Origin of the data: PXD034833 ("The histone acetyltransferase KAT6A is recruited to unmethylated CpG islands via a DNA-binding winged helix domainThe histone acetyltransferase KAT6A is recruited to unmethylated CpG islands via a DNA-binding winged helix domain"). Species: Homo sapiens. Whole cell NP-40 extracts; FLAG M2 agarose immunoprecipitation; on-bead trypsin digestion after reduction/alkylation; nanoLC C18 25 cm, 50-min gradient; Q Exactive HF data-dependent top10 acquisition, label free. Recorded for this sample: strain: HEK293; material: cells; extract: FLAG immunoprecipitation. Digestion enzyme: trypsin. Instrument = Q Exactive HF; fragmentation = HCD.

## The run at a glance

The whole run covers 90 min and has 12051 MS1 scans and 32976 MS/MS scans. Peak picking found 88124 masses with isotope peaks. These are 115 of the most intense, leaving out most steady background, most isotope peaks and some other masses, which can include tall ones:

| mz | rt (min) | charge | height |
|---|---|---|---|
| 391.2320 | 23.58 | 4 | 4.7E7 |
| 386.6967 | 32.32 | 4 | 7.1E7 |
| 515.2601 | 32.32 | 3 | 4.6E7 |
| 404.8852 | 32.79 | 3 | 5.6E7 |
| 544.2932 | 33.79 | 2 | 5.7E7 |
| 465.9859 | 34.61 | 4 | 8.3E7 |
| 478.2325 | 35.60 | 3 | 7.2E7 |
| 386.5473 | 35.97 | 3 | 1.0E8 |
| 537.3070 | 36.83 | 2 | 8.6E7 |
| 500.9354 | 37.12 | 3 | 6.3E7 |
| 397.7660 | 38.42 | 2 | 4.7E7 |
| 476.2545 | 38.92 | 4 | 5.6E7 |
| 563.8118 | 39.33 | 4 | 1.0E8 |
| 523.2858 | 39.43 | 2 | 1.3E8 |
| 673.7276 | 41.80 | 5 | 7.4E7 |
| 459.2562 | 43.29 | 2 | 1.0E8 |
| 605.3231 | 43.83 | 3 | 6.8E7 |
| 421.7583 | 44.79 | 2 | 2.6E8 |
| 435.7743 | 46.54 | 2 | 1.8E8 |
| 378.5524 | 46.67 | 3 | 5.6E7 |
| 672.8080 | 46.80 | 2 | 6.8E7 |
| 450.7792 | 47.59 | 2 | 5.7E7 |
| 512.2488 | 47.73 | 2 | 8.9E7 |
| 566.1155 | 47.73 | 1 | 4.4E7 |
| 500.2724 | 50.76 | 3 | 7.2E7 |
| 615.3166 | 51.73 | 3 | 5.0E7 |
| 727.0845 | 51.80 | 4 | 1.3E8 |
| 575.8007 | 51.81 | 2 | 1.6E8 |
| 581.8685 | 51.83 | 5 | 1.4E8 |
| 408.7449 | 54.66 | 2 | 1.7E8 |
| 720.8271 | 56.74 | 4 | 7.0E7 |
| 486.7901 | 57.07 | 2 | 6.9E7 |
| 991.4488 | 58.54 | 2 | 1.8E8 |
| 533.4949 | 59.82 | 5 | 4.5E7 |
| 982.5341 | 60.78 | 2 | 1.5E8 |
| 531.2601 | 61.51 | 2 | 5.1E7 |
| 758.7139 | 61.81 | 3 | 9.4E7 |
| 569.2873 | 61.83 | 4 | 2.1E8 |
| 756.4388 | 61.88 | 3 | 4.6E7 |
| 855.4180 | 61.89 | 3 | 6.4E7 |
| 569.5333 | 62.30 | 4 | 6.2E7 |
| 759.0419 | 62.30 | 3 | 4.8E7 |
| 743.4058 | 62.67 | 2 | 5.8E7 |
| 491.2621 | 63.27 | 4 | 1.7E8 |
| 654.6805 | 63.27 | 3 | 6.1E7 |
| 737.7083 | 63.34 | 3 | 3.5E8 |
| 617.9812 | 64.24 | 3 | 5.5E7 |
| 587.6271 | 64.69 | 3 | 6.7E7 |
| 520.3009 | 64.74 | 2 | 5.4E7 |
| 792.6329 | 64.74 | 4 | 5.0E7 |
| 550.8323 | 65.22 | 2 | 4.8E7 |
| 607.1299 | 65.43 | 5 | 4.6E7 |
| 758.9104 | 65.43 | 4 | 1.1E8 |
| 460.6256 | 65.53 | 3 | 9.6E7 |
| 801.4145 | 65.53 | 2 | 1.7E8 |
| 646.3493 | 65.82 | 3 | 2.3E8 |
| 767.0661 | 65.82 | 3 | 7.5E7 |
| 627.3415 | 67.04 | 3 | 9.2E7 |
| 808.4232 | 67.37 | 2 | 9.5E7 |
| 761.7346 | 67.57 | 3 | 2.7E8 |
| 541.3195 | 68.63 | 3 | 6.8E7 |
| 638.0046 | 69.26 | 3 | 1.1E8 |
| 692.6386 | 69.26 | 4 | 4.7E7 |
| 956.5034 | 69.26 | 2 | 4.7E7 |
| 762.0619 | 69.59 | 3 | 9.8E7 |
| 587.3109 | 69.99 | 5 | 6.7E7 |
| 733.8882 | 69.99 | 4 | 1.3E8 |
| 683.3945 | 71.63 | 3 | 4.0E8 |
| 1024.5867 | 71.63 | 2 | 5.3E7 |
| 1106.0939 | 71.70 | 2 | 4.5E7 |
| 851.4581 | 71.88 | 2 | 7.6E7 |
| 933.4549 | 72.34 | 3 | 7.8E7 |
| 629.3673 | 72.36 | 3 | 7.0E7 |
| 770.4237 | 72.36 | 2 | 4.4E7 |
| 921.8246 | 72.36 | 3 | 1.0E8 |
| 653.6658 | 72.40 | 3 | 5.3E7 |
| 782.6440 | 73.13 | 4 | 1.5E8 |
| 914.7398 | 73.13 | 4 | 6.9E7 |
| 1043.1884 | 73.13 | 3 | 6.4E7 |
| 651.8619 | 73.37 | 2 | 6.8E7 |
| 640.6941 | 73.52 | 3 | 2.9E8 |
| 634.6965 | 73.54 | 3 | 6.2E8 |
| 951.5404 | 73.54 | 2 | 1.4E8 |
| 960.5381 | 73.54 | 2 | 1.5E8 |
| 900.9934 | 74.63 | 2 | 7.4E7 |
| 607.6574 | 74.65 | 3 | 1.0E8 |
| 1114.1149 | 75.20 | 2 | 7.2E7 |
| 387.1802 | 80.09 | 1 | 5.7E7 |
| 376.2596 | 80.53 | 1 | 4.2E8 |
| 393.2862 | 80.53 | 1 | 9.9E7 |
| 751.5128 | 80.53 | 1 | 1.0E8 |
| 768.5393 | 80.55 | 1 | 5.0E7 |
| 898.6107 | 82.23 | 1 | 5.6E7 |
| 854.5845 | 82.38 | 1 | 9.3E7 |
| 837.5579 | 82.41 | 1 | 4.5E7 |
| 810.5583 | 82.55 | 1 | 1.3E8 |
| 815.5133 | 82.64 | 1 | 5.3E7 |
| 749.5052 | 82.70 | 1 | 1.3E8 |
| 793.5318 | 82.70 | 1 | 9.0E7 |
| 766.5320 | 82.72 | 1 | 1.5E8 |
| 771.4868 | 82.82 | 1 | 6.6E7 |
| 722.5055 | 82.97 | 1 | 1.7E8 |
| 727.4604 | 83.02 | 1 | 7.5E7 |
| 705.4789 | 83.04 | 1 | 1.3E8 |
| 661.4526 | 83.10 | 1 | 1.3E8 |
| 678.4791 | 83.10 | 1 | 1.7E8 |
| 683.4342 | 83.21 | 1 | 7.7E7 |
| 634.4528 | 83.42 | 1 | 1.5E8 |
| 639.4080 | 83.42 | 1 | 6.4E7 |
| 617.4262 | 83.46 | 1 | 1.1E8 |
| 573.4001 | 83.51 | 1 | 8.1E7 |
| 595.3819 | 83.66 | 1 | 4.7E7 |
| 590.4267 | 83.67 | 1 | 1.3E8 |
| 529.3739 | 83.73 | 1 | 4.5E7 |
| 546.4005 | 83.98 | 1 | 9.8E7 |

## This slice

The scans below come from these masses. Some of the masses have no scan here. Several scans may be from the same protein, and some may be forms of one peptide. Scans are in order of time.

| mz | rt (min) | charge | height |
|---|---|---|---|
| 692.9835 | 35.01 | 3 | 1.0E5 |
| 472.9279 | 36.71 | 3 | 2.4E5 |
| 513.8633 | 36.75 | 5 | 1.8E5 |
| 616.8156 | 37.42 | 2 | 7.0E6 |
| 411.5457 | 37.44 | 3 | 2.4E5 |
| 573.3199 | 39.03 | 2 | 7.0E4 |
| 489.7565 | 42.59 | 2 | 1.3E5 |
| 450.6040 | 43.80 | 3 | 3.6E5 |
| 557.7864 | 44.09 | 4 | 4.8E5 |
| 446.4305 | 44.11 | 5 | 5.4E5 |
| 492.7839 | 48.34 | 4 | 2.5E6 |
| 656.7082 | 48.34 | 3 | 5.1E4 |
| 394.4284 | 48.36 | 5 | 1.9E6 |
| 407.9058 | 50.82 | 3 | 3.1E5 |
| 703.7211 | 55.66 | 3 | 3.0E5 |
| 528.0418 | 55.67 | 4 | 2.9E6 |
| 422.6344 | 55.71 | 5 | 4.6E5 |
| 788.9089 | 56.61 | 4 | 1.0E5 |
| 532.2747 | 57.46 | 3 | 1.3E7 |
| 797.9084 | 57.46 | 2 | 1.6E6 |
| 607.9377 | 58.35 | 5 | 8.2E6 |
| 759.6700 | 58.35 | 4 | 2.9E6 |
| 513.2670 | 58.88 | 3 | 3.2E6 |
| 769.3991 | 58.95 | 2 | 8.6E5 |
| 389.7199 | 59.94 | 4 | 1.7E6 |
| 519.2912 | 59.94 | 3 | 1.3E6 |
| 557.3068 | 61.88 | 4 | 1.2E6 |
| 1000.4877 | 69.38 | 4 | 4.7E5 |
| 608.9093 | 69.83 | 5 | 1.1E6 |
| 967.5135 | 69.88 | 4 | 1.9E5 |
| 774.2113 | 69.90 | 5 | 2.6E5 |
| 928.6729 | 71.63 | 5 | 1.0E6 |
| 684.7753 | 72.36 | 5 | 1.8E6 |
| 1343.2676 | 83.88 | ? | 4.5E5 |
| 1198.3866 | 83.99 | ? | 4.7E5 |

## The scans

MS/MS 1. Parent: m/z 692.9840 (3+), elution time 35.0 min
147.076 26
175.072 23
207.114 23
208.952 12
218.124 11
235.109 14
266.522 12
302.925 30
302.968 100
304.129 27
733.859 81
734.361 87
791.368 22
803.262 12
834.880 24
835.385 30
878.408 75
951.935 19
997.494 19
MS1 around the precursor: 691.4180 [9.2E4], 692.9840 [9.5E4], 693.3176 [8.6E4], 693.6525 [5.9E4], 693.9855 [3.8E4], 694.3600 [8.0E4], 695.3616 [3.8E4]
Plausible peptides: {"SSFSSDPDEKAQDSKAYSK": 0.90}
Source protein: Proliferation marker protein Ki-67 (MKI67, P46013)
Fragment matches: [(997.494, "y9"), (733.859, "y13++"), (791.368, "y14++ +D"), (834.880, "y15++ +S"), (878.408, "y16++ +S"), (951.935, "y17++ +F"), (175.072, "b2 +SS"), (304.129, "b3-H2O"), (147.076, "a2"), (207.114, "int SF-CO"), (235.109, "int SF"), (734.361, "y13++ M+1"), (835.385, "y15++ M+1")]

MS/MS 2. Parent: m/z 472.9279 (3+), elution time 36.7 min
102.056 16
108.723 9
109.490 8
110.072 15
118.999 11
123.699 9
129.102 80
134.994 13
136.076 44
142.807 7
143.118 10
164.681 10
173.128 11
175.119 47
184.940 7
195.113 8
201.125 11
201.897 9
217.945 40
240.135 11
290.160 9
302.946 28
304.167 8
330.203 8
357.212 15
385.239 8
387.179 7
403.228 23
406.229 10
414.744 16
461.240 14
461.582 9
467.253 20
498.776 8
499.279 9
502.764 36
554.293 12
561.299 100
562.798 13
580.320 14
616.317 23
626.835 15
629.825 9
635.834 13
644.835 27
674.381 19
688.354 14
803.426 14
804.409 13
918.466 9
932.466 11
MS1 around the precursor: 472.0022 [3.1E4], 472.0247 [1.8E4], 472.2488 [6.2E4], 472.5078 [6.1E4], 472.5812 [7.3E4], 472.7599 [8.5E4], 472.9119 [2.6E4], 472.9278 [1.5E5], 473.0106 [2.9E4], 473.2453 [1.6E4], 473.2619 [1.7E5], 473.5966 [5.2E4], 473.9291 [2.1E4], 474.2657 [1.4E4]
Plausible peptides: {"KEVKEELSAVER": 0.99}
Source protein: Proliferation marker protein Ki-67 (MKI67, P46013)
Fragment matches: [(175.119, "y1 +R"), (403.228, "y3 +VE"), (561.299, "y5 +SA"), (674.381, "y6 +L"), (803.426, "y7 +E"), (932.466, "y8 +E"), (580.320, "y10++ +VK"), (644.835, "y11++ +E"), (357.212, "b3 +KEV"), (635.834, "y11-H2O++"), (240.135, "b2-H2O"), (498.776, "b9-H2O++"), (467.253, "precursor-NH3+++"), (102.056, "imm(E)"), (499.279, "b9-H2O++ M+1")]

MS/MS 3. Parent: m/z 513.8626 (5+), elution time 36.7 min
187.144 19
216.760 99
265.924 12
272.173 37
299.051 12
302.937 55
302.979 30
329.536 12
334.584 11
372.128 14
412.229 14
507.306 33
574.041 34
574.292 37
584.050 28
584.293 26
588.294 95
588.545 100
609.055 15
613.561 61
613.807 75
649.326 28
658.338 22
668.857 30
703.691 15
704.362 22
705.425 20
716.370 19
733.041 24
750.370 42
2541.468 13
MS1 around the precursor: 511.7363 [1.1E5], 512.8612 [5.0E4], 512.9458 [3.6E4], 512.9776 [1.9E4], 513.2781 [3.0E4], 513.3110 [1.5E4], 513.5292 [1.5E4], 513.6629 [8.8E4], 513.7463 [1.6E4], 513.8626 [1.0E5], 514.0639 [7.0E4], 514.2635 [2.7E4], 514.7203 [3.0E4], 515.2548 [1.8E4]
Plausible peptides: unidentified

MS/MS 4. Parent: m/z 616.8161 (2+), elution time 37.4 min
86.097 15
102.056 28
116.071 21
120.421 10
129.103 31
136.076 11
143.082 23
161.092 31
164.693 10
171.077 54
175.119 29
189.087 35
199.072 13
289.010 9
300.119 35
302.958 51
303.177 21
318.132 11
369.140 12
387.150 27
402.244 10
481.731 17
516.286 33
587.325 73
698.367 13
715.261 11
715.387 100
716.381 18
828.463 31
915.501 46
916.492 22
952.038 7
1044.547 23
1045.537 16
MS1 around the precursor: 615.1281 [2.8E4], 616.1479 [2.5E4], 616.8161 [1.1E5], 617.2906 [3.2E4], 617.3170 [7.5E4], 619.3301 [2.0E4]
Plausible peptides: {"STESLQANVQR": 0.99}
Source protein: Large ribosomal subunit protein eL13 (RPL13, P26373)
Fragment matches: [(175.119, "y1 +R"), (303.177, "y2 +Q"), (402.244, "y3 +V"), (516.286, "y4 +N"), (587.325, "y5 +A"), (715.387, "y6 +Q"), (828.463, "y7 +L"), (915.501, "y8 +S"), (1044.547, "y9 +E"), (189.087, "b2 +ST"), (318.132, "b3 +E"), (698.367, "y6-NH3"), (171.077, "b2-H2O"), (300.119, "b3-H2O"), (387.150, "b4-H2O"), (161.092, "a2"), (86.097, "imm(L/I)"), (102.056, "imm(E)")]

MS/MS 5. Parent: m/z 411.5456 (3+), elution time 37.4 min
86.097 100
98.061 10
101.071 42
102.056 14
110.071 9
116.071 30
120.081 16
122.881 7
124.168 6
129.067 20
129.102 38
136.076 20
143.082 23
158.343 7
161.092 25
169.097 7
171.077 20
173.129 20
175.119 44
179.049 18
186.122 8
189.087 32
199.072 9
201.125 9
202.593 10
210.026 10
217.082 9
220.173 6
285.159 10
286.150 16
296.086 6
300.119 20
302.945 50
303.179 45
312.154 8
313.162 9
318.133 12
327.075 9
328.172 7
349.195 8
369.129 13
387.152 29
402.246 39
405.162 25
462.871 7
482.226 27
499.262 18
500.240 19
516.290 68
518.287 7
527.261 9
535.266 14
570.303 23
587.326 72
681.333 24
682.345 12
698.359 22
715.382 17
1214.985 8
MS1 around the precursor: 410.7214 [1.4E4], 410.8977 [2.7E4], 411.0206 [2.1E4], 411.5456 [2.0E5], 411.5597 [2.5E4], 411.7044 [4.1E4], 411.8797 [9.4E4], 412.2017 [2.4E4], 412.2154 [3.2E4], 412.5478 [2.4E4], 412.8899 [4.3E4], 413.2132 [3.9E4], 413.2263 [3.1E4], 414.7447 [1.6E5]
Same neutral mass as scan 4, at another charge and at about the same time. Shared peaks include that scan's b2, b3, y1, y2, y3, y4, y5 and y6.
Plausible peptides: {"STESLQANVQR": 0.99}
Source protein: Large ribosomal subunit protein eL13 (RPL13, P26373)
Fragment matches: [(175.119, "y1 +R"), (303.179, "y2 +Q"), (402.246, "y3 +V"), (516.290, "y4 +N"), (587.326, "y5 +A"), (715.382, "y6 +Q"), (189.087, "b2 +ST"), (318.133, "b3 +E"), (405.162, "b4 +S"), (286.150, "y2-NH3"), (499.262, "y4-NH3"), (570.303, "y5-NH3"), (698.359, "y6-NH3"), (171.077, "b2-H2O"), (300.119, "b3-H2O"), (387.152, "b4-H2O"), (500.240, "b5-H2O"), (161.092, "a2"), (173.129, "int SL-CO"), (199.072, "int ES-H2O"), (201.125, "int SL"), (217.082, "int ES"), (285.159, "int ANV"), (86.097, "imm(L/I)"), (101.071, "imm(Q)"), (102.056, "imm(E)")]

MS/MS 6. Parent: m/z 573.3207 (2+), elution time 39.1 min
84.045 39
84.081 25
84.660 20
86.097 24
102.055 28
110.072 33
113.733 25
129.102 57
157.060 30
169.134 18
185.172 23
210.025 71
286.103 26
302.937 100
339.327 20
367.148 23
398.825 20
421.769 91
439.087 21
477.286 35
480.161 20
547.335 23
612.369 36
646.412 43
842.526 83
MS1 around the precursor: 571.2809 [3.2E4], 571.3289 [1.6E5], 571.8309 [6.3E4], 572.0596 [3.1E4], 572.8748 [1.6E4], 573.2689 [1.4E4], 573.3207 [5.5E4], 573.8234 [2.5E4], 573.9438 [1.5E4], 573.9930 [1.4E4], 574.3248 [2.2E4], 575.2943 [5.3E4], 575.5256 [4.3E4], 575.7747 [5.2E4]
Plausible peptides: {"SSEPVVIMKR": 0.90}
Source protein: Proliferation marker protein Ki-67 (MKI67, P46013)
Fragment matches: [(547.335, "y4"), (646.412, "y5 +V"), (842.526, "y7 +PV"), (421.769, "y7++"), (477.286, "y8-H2O++"), (157.060, "b2-H2O"), (286.103, "b3-H2O"), (84.045, "imm(E-H2O)"), (84.081, "imm(K-NH3)"), (86.097, "imm(L/I)"), (102.055, "imm(E)")]

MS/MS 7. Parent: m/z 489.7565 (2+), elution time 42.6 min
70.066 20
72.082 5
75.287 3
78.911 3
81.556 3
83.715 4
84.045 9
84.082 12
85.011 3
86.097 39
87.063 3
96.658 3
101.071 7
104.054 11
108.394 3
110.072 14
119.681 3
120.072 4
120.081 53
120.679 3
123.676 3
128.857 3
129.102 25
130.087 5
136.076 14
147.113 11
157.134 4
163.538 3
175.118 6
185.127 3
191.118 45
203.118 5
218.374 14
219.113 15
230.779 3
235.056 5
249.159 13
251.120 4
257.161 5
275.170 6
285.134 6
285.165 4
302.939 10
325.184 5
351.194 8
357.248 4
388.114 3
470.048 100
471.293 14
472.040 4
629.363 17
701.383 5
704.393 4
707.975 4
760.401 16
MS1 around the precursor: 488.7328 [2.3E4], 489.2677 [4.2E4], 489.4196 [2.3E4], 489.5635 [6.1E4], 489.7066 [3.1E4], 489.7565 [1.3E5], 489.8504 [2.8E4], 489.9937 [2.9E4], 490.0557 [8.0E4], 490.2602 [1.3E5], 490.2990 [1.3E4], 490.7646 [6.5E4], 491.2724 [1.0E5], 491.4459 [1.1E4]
Plausible peptides: {"AFMGTPVQK": 0.99}
Source protein: Proliferation marker protein Ki-67 (MKI67, P46013)
Fragment matches: [(147.113, "y1 +K"), (275.170, "y2 +Q"), (471.293, "y4 +PV"), (629.363, "y6 +GT"), (760.401, "y7 +M"), (219.113, "b2 +AF"), (129.102, "y1-H2O"), (130.087, "y1-NH3"), (257.161, "y2-H2O"), (191.118, "a2"), (70.066, "imm(P)"), (72.082, "imm(V)"), (84.045, "imm(Q-NH3)"), (84.082, "imm(K-NH3)"), (101.071, "imm(Q)"), (104.054, "imm(M)"), (120.081, "imm(F)")]

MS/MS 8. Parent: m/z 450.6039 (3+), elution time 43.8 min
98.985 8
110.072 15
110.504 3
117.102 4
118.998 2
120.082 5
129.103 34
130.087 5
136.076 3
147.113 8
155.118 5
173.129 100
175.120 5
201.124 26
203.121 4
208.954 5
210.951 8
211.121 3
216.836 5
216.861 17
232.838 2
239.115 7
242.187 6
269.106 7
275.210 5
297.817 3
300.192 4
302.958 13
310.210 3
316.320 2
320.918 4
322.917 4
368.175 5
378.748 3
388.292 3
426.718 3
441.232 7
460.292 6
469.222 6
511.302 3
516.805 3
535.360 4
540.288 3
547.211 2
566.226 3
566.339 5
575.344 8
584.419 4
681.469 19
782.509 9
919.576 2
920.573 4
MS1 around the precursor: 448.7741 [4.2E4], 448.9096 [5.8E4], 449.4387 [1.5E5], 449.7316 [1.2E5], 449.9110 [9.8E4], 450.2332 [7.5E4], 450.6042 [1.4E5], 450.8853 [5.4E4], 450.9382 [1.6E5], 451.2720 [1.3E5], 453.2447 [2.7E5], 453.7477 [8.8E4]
Plausible peptides: {"SLVMHTPPVLKK": 0.99}
Source protein: Proliferation marker protein Ki-67 (MKI67, P46013)
Fragment matches: [(147.113, "y1 +K"), (275.210, "y2 +K"), (388.292, "y3 +L"), (584.419, "y5 +PV"), (681.469, "y6 +P"), (782.509, "y7 +T"), (919.576, "y8 +H"), (460.292, "y8++"), (575.344, "y10++ +VM"), (201.124, "b2 +SL"), (300.192, "b3 +V"), (129.103, "y1-H2O"), (130.087, "y1-NH3"), (516.805, "y9-H2O++"), (566.339, "y10-H2O++"), (173.129, "a2"), (211.121, "int HT-CO"), (239.115, "int HT"), (242.187, "int LK"), (269.106, "int MH"), (368.175, "int VMH"), (469.222, "int VMHT"), (535.360, "int PPVLK"), (110.072, "imm(H)")]

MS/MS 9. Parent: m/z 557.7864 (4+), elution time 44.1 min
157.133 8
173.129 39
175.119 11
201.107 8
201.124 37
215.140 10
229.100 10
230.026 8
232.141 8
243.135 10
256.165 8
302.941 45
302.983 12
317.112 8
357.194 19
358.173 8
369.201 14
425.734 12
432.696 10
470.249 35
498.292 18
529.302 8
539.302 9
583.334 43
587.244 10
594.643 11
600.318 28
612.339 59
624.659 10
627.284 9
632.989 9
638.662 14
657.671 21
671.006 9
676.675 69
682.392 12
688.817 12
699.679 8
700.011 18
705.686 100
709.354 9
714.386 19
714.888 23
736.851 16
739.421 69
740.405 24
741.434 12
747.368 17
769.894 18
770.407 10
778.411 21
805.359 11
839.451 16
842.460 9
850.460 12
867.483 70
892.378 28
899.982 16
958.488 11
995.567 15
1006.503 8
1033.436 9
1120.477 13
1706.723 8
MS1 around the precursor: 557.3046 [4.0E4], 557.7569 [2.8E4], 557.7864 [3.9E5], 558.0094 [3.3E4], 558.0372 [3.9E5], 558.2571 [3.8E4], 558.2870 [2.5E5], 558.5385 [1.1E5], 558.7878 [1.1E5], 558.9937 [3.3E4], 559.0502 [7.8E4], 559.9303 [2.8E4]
Plausible peptides: {"ISGGN(+0.98)DKQGFPMKQGVLTHGR": 0.90}
Source protein: Small ribosomal subunit protein eS6 (RPS6, P62753)
Fragment matches: [(175.119, "y1 +R"), (232.141, "y2 +G"), (369.201, "y3 +H"), (470.249, "y4 +T"), (583.334, "y5 +L"), (739.421, "y7 +GV"), (867.483, "y8 +Q"), (995.567, "y9 +K"), (498.292, "y9++"), (612.339, "y11++ +PM"), (714.386, "y13++ +GF"), (778.411, "y14++ +Q"), (842.460, "y15++ +K"), (899.982, "y16++ +D"), (600.318, "y16+++"), (638.662, "y17+++ +N(+0.98)"), (657.671, "y18+++ +G"), (676.675, "y19+++ +G"), (705.686, "y20+++ +S"), (201.124, "b2 +IS"), (850.460, "y8-NH3"), (425.734, "y8-NH3++"), (769.894, "y14-NH3++"), (736.851, "b14-NH3++"), (173.129, "a2"), (201.107, "int PM-CO"), (215.140, "int LT"), (229.100, "int PM"), (317.112, "int SGGN(+0.98)"), (357.194, "int PMK"), (714.888, "y13++ M+1")]

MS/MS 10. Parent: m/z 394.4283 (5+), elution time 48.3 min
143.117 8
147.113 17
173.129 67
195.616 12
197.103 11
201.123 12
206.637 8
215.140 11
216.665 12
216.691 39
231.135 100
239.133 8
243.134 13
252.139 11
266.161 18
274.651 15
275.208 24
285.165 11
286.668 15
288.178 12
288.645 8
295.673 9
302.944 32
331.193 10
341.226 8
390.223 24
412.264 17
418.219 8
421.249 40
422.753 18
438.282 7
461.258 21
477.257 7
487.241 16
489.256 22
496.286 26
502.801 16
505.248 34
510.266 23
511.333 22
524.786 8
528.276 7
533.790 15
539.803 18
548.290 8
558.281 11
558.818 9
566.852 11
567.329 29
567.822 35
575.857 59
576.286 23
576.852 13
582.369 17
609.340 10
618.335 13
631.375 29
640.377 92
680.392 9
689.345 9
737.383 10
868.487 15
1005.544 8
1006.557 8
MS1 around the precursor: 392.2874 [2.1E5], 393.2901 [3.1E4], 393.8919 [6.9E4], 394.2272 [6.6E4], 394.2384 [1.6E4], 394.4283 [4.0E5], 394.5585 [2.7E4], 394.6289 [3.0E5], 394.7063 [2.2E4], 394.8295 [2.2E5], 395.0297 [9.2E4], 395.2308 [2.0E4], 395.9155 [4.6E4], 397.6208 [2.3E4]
Plausible peptides: {"AGRGFSLEELRVAGIHKK": 0.99}
Source protein: Large ribosomal subunit protein eL13 (RPL13, P26373)
Fragment matches: [(147.113, "y1 +K"), (275.208, "y2 +K"), (412.264, "y3 +H"), (206.637, "y3++"), (582.369, "y5 +GI"), (511.333, "y9++"), (341.226, "y9+++"), (575.857, "y10++ +E"), (640.377, "y11++ +E"), (285.165, "b3 +AGR"), (489.256, "b5 +GF"), (576.286, "b6 +S"), (288.645, "b6++"), (566.852, "y10-H2O++"), (631.375, "y11-H2O++"), (558.281, "b6-H2O"), (461.258, "a5"), (548.290, "a6"), (418.219, "int GRGF"), (528.276, "int EELR")]

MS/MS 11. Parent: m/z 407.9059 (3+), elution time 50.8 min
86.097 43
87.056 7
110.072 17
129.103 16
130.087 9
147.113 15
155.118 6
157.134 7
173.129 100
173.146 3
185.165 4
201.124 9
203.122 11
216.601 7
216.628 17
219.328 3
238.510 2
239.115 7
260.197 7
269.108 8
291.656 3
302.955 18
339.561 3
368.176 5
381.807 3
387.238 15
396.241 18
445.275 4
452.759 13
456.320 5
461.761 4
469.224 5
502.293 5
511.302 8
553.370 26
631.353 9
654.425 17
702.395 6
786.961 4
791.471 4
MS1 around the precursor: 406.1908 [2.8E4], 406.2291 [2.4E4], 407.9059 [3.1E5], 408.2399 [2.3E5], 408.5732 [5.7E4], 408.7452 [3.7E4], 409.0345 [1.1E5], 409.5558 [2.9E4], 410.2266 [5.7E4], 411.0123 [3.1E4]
Relative to scan 8, this peptide measures about 128.09 Da lighter. Recurring here: scan 8's b2 and y1. Shifted by that mass: that scan's y3 to 260.197 (y2 here), y5 to 456.320 (y4 here), y6 to 553.370 (y5 here), y7 to 654.425 (y6 here), y8 to 791.471 (y7 here).
Plausible peptides: {"SLVMHTPPVLK": 0.99}
Source protein: Proliferation marker protein Ki-67 (MKI67, P46013)
Fragment matches: [(147.113, "y1 +K"), (260.197, "y2 +L"), (456.320, "y4 +PV"), (553.370, "y5 +P"), (654.425, "y6 +T"), (791.471, "y7 +H"), (396.241, "y7++"), (461.761, "y8++ +M"), (511.302, "y9++ +V"), (201.124, "b2 +SL"), (129.103, "y1-H2O"), (130.087, "y1-NH3"), (387.238, "y7-H2O++"), (452.759, "y8-H2O++"), (502.293, "y9-H2O++"), (173.129, "a2"), (239.115, "int HT"), (269.108, "int MH"), (368.176, "int VMH"), (469.224, "int VMHT"), (86.097, "imm(L/I)"), (110.072, "imm(H)")]

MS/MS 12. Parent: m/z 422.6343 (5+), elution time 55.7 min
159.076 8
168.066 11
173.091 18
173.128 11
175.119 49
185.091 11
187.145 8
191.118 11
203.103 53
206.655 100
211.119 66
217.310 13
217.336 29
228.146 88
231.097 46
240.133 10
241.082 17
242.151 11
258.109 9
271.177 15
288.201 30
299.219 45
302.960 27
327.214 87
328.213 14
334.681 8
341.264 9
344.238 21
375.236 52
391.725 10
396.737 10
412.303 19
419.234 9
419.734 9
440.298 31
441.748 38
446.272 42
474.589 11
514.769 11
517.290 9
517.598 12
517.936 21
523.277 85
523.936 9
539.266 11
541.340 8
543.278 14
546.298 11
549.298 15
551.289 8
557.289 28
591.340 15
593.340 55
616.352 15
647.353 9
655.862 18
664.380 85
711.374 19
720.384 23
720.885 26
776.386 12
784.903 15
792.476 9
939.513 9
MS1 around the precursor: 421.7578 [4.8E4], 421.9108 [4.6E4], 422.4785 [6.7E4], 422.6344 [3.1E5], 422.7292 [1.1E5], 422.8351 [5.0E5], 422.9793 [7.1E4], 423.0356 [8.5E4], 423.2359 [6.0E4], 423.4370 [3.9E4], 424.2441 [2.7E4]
Plausible peptides: {"ARVITEEEKNFKAFASLR": 0.99}
Source protein: Large ribosomal subunit protein eL13 (RPL13, P26373)
Fragment matches: [(175.119, "y1 +R"), (288.201, "y2 +L"), (375.236, "y3 +S"), (446.272, "y4 +A"), (593.340, "y5 +F"), (664.380, "y6 +A"), (792.476, "y7 +K"), (396.737, "y7++"), (591.340, "y10++ +KNF"), (655.862, "y11++ +E"), (720.384, "y12++ +E"), (784.903, "y13++ +E"), (557.289, "y14+++ +T"), (228.146, "b2 +AR"), (327.214, "b3 +V"), (440.298, "b4 +I"), (541.340, "b5 +T"), (271.177, "b5++"), (647.353, "y6-NH3"), (711.374, "y12-H2O++"), (776.386, "y13-NH3++"), (211.119, "b2-NH3"), (299.219, "a3"), (412.303, "a4"), (419.234, "precursor-NH3^5"), (159.076, "int AS"), (203.103, "int TE-CO"), (231.097, "int TE"), (720.885, "y12++ M+1")]

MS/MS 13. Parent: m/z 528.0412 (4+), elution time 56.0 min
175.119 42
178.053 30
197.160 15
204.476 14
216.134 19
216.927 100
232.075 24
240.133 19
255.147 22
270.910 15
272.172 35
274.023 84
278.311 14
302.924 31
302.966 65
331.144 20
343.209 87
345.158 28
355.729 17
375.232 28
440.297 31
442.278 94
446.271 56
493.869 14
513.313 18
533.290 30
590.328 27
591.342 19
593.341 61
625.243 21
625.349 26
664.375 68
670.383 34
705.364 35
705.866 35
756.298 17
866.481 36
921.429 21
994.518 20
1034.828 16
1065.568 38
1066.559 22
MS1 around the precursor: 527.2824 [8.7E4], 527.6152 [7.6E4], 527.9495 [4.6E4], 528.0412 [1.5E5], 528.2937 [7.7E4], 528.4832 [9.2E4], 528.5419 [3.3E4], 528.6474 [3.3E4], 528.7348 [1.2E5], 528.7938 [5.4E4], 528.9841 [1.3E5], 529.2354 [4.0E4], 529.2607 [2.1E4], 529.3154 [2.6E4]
Same neutral mass as scan 12, at another charge and at about the same time. Recurring here: that scan's b4, y1, y3, y4, y5, y6 and y10++.
Plausible peptides: {"ARVITEEEKNFKAFASLR": 0.90}
Source protein: Large ribosomal subunit protein eL13 (RPL13, P26373)
Fragment matches: [(175.119, "y1 +R"), (375.232, "y3 +SL"), (446.271, "y4 +A"), (593.341, "y5 +F"), (664.375, "y6 +A"), (591.342, "y10++"), (440.297, "b4"), (670.383, "b6 +TE")]

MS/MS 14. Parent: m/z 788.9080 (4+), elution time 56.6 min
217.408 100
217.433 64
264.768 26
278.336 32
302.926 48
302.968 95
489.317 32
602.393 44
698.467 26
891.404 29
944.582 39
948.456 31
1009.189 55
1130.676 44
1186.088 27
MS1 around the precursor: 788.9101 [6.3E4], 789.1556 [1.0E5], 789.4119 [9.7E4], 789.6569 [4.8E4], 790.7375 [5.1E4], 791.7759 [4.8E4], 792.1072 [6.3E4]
Plausible peptides: {"KSGLQTDYATEKESADGLQGETQLLVSRK": 0.60, "something unlisted": 0.40}
Source protein: Proliferation marker protein Ki-67 (MKI67, P46013), if the peptide is right
Fragment matches: [(489.317, "y4"), (602.393, "y5 +L"), (944.582, "y8 +TQL"), (891.404, "b17++"), (698.467, "y6-NH3")]

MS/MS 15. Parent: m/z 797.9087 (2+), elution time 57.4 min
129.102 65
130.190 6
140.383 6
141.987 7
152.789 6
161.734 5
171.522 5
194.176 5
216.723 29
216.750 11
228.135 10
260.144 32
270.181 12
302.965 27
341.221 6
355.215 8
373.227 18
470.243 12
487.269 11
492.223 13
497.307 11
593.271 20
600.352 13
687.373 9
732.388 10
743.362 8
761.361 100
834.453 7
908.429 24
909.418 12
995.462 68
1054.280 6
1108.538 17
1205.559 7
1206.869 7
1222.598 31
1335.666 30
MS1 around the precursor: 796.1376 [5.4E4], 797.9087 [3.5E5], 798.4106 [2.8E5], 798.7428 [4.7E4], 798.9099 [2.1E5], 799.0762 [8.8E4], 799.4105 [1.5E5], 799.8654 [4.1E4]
Plausible peptides: {"MKLNISFPATGC(+57.02)QK": 0.99}
Source protein: Small ribosomal subunit protein eS6 (RPS6, P62753)
Fragment matches: [(492.223, "y4"), (593.271, "y5 +T"), (761.361, "y7 +PA"), (908.429, "y8 +F"), (995.462, "y9 +S"), (1108.538, "y10 +I"), (1222.598, "y11 +N"), (1335.666, "y12 +L"), (732.388, "y13++ +K"), (260.144, "b2 +MK"), (373.227, "b3 +L"), (487.269, "b4 +N"), (600.352, "b5 +I"), (834.453, "b7 +SF"), (129.102, "y1-H2O"), (1205.559, "y11-NH3"), (355.215, "b3-H2O"), (470.243, "b4-NH3"), (228.135, "int LN"), (341.221, "int LNI")]

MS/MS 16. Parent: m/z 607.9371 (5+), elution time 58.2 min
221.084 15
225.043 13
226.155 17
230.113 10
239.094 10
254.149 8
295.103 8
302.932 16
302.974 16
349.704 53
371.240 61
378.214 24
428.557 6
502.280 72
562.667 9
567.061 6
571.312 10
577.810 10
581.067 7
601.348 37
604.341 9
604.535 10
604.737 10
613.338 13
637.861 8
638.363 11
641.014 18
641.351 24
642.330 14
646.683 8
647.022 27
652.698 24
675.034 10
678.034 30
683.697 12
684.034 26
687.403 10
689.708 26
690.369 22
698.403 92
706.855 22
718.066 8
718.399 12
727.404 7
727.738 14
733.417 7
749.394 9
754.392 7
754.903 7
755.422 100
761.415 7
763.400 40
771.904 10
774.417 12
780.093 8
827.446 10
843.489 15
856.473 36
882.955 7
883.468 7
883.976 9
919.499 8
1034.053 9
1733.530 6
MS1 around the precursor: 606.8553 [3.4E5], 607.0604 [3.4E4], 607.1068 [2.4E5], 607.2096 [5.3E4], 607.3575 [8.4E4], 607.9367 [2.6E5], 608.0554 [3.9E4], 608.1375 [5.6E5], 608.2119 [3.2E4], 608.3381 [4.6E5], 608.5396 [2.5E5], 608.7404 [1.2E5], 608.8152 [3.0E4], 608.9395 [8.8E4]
Plausible peptides: {"KPSAPKKGDSSAEELKLATQLTGPVMPVR": 0.99}
Source protein: Large ribosomal subunit protein eL13 (RPL13, P26373)
Fragment matches: [(371.240, "y3 +PVR"), (502.280, "y4 +M"), (601.348, "y5 +V"), (698.403, "y6 +P"), (349.704, "y6++"), (755.422, "y7 +G"), (378.214, "y7++"), (856.473, "y8 +T"), (226.155, "b2 +KP"), (577.810, "b12++"), (642.330, "b13++ +E"), (428.557, "b13+++"), (706.855, "b14++ +E"), (763.400, "b15++ +L"), (827.446, "b16++ +K"), (883.976, "b17++ +L"), (919.499, "b18++ +A"), (613.338, "b18+++"), (647.022, "b19+++ +T"), (1034.053, "b20++ +Q"), (689.708, "b20+++"), (727.404, "b21+++ +L"), (780.093, "b23+++ +TG"), (754.392, "b15-H2O++"), (604.341, "precursor-H2O^5"), (604.535, "precursor-NH3^5"), (230.113, "int TQ"), (254.149, "int GPV"), (604.737, "precursor-NH3^5 M+1"), (727.738, "b21+++ M+1")]

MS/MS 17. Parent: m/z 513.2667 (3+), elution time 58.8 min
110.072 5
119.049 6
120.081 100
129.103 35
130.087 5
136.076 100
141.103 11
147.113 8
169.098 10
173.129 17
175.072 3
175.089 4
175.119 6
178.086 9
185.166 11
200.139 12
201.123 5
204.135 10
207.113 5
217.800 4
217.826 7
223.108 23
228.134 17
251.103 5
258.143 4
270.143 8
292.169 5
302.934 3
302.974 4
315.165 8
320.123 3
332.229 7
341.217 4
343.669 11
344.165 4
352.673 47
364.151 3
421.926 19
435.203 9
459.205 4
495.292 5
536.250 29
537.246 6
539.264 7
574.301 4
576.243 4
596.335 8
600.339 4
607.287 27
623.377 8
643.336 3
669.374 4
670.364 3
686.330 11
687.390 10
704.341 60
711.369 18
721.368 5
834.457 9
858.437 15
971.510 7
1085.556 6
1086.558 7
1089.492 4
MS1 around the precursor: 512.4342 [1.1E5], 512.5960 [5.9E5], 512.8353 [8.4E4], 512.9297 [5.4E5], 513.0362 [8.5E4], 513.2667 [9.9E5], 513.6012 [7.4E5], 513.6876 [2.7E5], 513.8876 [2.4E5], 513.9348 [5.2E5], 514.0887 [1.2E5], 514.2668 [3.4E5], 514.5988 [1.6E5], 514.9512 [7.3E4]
Against scan 15, this peptide measures about 57.02 Da lighter. The peaks in common include scan 15's b7. Shifted by that mass: that scan's y4 to 435.203, y5 to 536.250, y7 to 704.341.
Plausible peptides: {"MKLNISFPATGCQK": 0.90}
Source protein: Small ribosomal subunit protein eS6 (RPS6, P62753)
Fragment matches: [(147.113, "y1 +K"), (435.203, "y4 +GCQ"), (536.250, "y5 +T"), (607.287, "y6 +A"), (704.341, "y7 +P"), (352.673, "y7++"), (687.390, "b6"), (834.457, "b7 +F"), (129.103, "y1-H2O"), (130.087, "y1-NH3"), (258.143, "y2-NH3"), (686.330, "y7-H2O"), (343.669, "y7-H2O++"), (292.169, "b5-NH3++"), (669.374, "b6-H2O"), (670.364, "b6-NH3"), (1086.558, "b10-NH3"), (141.103, "int PA-CO"), (169.098, "int PA"), (173.129, "int IS-CO"), (200.139, "int LN-CO"), (201.123, "int IS"), (228.134, "int LN"), (270.143, "int PAT"), (315.165, "int NIS"), (341.217, "int LNI"), (120.081, "imm(F)")]

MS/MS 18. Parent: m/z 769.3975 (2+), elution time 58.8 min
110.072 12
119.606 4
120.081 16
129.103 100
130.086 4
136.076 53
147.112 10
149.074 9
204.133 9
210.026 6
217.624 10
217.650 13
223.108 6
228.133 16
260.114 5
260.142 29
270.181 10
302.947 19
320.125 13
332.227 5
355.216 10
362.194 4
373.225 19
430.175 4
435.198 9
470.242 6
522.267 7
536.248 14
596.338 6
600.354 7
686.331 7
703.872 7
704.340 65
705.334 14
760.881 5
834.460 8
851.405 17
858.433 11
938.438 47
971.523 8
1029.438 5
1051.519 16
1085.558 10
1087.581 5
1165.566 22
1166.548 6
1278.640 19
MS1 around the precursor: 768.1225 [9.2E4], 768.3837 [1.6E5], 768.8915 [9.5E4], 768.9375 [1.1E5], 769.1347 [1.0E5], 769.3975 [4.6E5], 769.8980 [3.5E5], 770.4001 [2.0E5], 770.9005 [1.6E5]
Same neutral mass as scan 17, at another charge and at about the same time. Shared peaks include that scan's b7, y1, y4, y5 and y7.
Plausible peptides: {"MKLNISFPATGCQK": 0.99}
Source protein: Small ribosomal subunit protein eS6 (RPS6, P62753)
Fragment matches: [(147.112, "y1 +K"), (435.198, "y4 +GCQ"), (536.248, "y5 +T"), (704.340, "y7 +PA"), (851.405, "y8 +F"), (938.438, "y9 +S"), (1051.519, "y10 +I"), (1165.566, "y11 +N"), (1278.640, "y12 +L"), (703.872, "y13++ +K"), (260.142, "b2 +MK"), (373.225, "b3 +L"), (600.354, "b5 +NI"), (834.460, "b7 +SF"), (129.103, "y1-H2O"), (130.086, "y1-NH3"), (686.331, "y7-H2O"), (355.216, "b3-H2O"), (470.242, "b4-NH3"), (760.881, "precursor-NH3++"), (228.133, "int LN"), (430.175, "int PATGC"), (120.081, "imm(F)")]

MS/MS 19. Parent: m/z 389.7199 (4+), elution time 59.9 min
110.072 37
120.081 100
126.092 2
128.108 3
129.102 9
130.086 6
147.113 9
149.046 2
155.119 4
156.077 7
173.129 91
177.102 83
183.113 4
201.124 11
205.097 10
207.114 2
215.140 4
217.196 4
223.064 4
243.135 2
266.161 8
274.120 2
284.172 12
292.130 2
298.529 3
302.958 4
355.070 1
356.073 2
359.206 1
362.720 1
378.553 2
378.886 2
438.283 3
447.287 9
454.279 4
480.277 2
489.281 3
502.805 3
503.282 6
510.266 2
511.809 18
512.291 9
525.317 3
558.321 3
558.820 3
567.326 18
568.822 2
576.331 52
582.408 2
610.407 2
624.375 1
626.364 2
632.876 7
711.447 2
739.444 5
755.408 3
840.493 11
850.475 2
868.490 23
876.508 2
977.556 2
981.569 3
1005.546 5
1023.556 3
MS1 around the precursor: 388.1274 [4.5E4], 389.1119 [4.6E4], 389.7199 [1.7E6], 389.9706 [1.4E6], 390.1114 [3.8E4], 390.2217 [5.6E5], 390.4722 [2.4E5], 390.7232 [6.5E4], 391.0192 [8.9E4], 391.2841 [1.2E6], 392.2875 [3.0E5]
Plausible peptides: {"GFSLEELRVAGIHK": 0.99}
Source protein: Large ribosomal subunit protein eL13 (RPL13, P26373)
Fragment matches: [(147.113, "y1 +K"), (284.172, "y2 +H"), (454.279, "y4 +GI"), (525.317, "y5 +A"), (447.287, "y8++ +LRV"), (298.529, "y8+++"), (511.809, "y9++ +E"), (576.331, "y10++ +E"), (632.876, "y11++ +L"), (205.097, "b2 +GF"), (292.130, "b3 +S"), (129.102, "y1-H2O"), (130.086, "y1-NH3"), (266.161, "y2-H2O"), (502.805, "y9-H2O++"), (567.326, "y10-H2O++"), (274.120, "b3-H2O"), (177.102, "a2"), (173.129, "int SL-CO"), (183.113, "int SL-H2O"), (201.124, "int SL"), (215.140, "int LE-CO"), (243.135, "int LE"), (110.072, "imm(H)"), (120.081, "imm(F)")]

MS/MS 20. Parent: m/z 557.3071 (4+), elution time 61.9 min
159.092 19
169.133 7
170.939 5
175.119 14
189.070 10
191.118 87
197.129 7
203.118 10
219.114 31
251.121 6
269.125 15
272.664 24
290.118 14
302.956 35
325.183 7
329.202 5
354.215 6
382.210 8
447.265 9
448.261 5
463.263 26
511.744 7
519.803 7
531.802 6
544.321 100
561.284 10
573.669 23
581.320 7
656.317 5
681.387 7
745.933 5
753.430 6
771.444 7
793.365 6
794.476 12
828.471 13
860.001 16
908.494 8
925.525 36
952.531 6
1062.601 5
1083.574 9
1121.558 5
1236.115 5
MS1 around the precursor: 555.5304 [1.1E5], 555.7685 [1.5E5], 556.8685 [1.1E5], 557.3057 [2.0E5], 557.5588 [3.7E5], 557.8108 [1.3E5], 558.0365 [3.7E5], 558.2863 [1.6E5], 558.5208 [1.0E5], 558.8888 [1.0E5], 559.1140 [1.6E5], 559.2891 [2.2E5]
Plausible peptides: {"AFMGTPVQKLDLPGNLPGSKR": 0.99}
Source protein: Proliferation marker protein Ki-67 (MKI67, P46013)
Fragment matches: [(175.119, "y1 +R"), (447.265, "y4 +GSK"), (544.321, "y5 +P"), (272.664, "y5++"), (329.202, "y6++ +L"), (771.444, "y7 +N"), (828.471, "y8 +G"), (925.525, "y9 +P"), (463.263, "y9++"), (519.803, "y10++ +L"), (860.001, "y16++"), (573.669, "y16+++"), (219.114, "b2 +AF"), (753.430, "y7-H2O"), (908.494, "y9-NH3"), (191.118, "a2"), (169.133, "int PV-CO"), (189.070, "int MG"), (197.129, "int PV"), (269.125, "int PGN"), (290.118, "int MGT"), (382.210, "int LPGN")]

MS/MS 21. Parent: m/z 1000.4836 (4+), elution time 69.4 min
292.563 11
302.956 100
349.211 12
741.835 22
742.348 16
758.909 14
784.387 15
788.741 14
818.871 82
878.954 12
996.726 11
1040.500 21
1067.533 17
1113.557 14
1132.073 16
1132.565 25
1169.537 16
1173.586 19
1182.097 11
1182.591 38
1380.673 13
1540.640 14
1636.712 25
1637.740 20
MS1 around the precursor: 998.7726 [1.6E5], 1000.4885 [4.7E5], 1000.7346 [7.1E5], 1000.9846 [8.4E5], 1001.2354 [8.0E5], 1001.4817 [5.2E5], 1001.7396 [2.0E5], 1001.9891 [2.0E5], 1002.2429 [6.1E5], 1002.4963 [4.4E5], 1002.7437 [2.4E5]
Plausible peptides: {"TPKEEAQSLEDLAGFKELFQTPGPSEESMTDEKTTK": 0.60, "something unlisted": 0.40}
Source protein: Proliferation marker protein Ki-67 (MKI67, P46013), if the peptide is right
Fragment matches: [(349.211, "y3 +TTK"), (1040.500, "y9"), (1169.537, "y10 +E"), (741.835, "y13++ +PSE"), (1636.712, "y15 +PG"), (818.871, "y15++"), (784.387, "b7"), (1113.557, "b10 +SLE"), (1067.533, "b19++"), (1182.097, "b21++ +QT"), (1173.586, "b21-NH3++")]

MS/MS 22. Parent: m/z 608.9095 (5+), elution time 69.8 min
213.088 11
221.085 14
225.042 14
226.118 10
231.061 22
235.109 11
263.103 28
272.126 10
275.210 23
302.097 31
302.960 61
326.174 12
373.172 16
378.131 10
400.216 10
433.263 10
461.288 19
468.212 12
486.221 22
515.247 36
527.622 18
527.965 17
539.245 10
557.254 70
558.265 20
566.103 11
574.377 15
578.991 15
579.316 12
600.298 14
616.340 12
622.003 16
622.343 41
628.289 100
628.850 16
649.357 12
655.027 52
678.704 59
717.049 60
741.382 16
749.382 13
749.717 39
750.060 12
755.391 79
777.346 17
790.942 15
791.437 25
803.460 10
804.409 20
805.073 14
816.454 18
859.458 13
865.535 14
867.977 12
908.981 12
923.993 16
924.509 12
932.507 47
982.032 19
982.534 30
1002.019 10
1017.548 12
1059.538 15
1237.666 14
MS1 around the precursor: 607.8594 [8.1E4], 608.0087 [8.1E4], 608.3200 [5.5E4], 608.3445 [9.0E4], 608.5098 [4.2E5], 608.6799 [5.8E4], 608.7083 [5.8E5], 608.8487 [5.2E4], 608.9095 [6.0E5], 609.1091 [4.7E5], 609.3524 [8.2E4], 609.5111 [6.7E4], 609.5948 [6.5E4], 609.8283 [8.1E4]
Plausible peptides: none found

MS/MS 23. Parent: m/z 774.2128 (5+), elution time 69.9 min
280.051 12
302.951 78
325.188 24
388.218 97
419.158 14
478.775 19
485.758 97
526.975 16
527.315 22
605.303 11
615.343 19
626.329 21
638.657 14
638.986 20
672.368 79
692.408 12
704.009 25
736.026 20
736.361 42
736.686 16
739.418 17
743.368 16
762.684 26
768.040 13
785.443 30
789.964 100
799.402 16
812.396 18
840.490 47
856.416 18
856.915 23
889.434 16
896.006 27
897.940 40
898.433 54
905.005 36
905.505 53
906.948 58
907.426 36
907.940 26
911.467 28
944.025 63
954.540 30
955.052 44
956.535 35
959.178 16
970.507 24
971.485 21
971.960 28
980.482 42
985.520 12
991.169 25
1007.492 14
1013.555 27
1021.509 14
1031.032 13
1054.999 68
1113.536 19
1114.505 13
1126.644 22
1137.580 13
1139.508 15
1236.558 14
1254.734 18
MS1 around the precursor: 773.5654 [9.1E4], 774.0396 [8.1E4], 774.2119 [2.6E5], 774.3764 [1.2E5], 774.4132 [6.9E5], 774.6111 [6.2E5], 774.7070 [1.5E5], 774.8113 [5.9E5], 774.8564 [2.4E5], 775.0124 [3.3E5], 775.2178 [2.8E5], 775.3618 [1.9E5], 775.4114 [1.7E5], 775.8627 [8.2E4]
Plausible peptides: {"AMDTPKPAVSDEKNINTFVETPVQKLDLLGNLPGSK": 0.99}
Source protein: Proliferation marker protein Ki-67 (MKI67, P46013)
Fragment matches: [(388.218, "y4"), (615.343, "y6 +NL"), (672.368, "y7 +G"), (785.443, "y8 +L"), (1013.555, "y10 +DL"), (1126.644, "y11 +L"), (1254.734, "y12 +K"), (789.964, "y15++ +PVQ"), (526.975, "y15+++"), (840.490, "y16++ +T"), (905.005, "y17++ +E"), (954.540, "y18++ +V"), (419.158, "b4"), (812.396, "b8"), (911.467, "b9 +V"), (1113.536, "b11 +SD"), (799.402, "b15++"), (856.416, "b16++ +N"), (906.948, "b17++ +T"), (980.482, "b18++ +F"), (896.006, "y17-H2O++"), (897.940, "b17-H2O++"), (898.433, "b17-NH3++"), (971.485, "b18-H2O++"), (971.960, "b18-NH3++"), (1021.509, "b19-NH3++"), (325.188, "int PVQ"), (856.915, "b16++ M+1"), (905.505, "y17++ M+1")]

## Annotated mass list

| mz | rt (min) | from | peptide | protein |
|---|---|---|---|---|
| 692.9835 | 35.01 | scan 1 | SSFSSDPDEKAQDSKAYSK | MKI67 |
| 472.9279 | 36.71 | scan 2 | KEVKEELSAVER | MKI67 |
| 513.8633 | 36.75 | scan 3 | not assigned | - |
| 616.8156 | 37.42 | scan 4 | STESLQANVQR | RPL13 |
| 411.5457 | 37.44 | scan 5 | STESLQANVQR | RPL13 |
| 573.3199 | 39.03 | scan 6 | SSEPVVIMKR | MKI67 |
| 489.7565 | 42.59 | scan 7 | AFMGTPVQK | MKI67 |
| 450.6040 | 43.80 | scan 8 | SLVMHTPPVLKK | MKI67 |
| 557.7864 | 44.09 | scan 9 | ISGGN(+0.98)DKQGFPMKQGVLTHGR | RPS6 |
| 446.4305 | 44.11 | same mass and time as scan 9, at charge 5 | ISGGN(+0.98)DKQGFPMKQGVLTHGR | RPS6 |
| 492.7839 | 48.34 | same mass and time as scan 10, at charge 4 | AGRGFSLEELRVAGIHKK | RPL13 |
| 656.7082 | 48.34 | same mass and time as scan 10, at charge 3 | AGRGFSLEELRVAGIHKK | RPL13 |
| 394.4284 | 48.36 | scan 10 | AGRGFSLEELRVAGIHKK | RPL13 |
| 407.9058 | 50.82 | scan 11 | SLVMHTPPVLK | MKI67 |
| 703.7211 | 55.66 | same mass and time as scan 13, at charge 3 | ARVITEEEKNFKAFASLR | RPL13 |
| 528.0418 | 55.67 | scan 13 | ARVITEEEKNFKAFASLR | RPL13 |
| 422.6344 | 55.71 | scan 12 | ARVITEEEKNFKAFASLR | RPL13 |
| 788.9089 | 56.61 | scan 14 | KSGLQTDYATEKESADGLQGETQLLVSRK (uncertain) | MKI67, if the peptide is right |
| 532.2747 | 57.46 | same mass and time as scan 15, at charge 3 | MKLNISFPATGC(+57.02)QK | RPS6 |
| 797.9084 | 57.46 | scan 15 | MKLNISFPATGC(+57.02)QK | RPS6 |
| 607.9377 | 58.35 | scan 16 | KPSAPKKGDSSAEELKLATQLTGPVMPVR | RPL13 |
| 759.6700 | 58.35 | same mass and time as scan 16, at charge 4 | KPSAPKKGDSSAEELKLATQLTGPVMPVR | RPL13 |
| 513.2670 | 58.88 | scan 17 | MKLNISFPATGCQK | RPS6 |
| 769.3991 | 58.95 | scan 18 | MKLNISFPATGCQK | RPS6 |
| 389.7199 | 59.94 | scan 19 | GFSLEELRVAGIHK | RPL13 |
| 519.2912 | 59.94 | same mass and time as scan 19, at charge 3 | GFSLEELRVAGIHK | RPL13 |
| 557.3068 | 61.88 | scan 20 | AFMGTPVQKLDLPGNLPGSKR | MKI67 |
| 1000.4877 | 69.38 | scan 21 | TPKEEAQSLEDLAGFKELFQTPGPSEESMTDEKTTK (uncertain) | MKI67, if the peptide is right |
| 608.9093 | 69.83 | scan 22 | not assigned | - |
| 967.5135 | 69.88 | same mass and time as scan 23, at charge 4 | AMDTPKPAVSDEKNINTFVETPVQKLDLLGNLPGSK | MKI67 |
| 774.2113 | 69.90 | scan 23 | AMDTPKPAVSDEKNINTFVETPVQKLDLLGNLPGSK | MKI67 |
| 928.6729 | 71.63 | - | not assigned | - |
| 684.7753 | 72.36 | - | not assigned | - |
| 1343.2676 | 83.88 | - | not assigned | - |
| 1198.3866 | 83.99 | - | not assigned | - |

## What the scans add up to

- Scans 1, 2, 6, 7, 8, 11, 20 and 23: 8 peptides of Proliferation marker protein Ki-67 (MKI67, P46013). These scans cover residues 127-145, 538-549, 1189-1197, 2281-2301, 2386-2421, 2610-2621 and 3041-3050 of its 3256 residues. Scans 14 and 21 may belong here too.
- Scans 4, 5, 10, 12, 13, 16 and 19: 5 peptides of Large ribosomal subunit protein eL13 (RPL13, P26373). These scans cover residues 72-89, 106-116, 130-158 and 166-183 of its 211 residues.
- Scans 9, 15, 17 and 18: 2 peptides of Small ribosomal subunit protein eS6 (RPS6, P62753). These scans cover residues 1-14 and 52-72 of its 249 residues.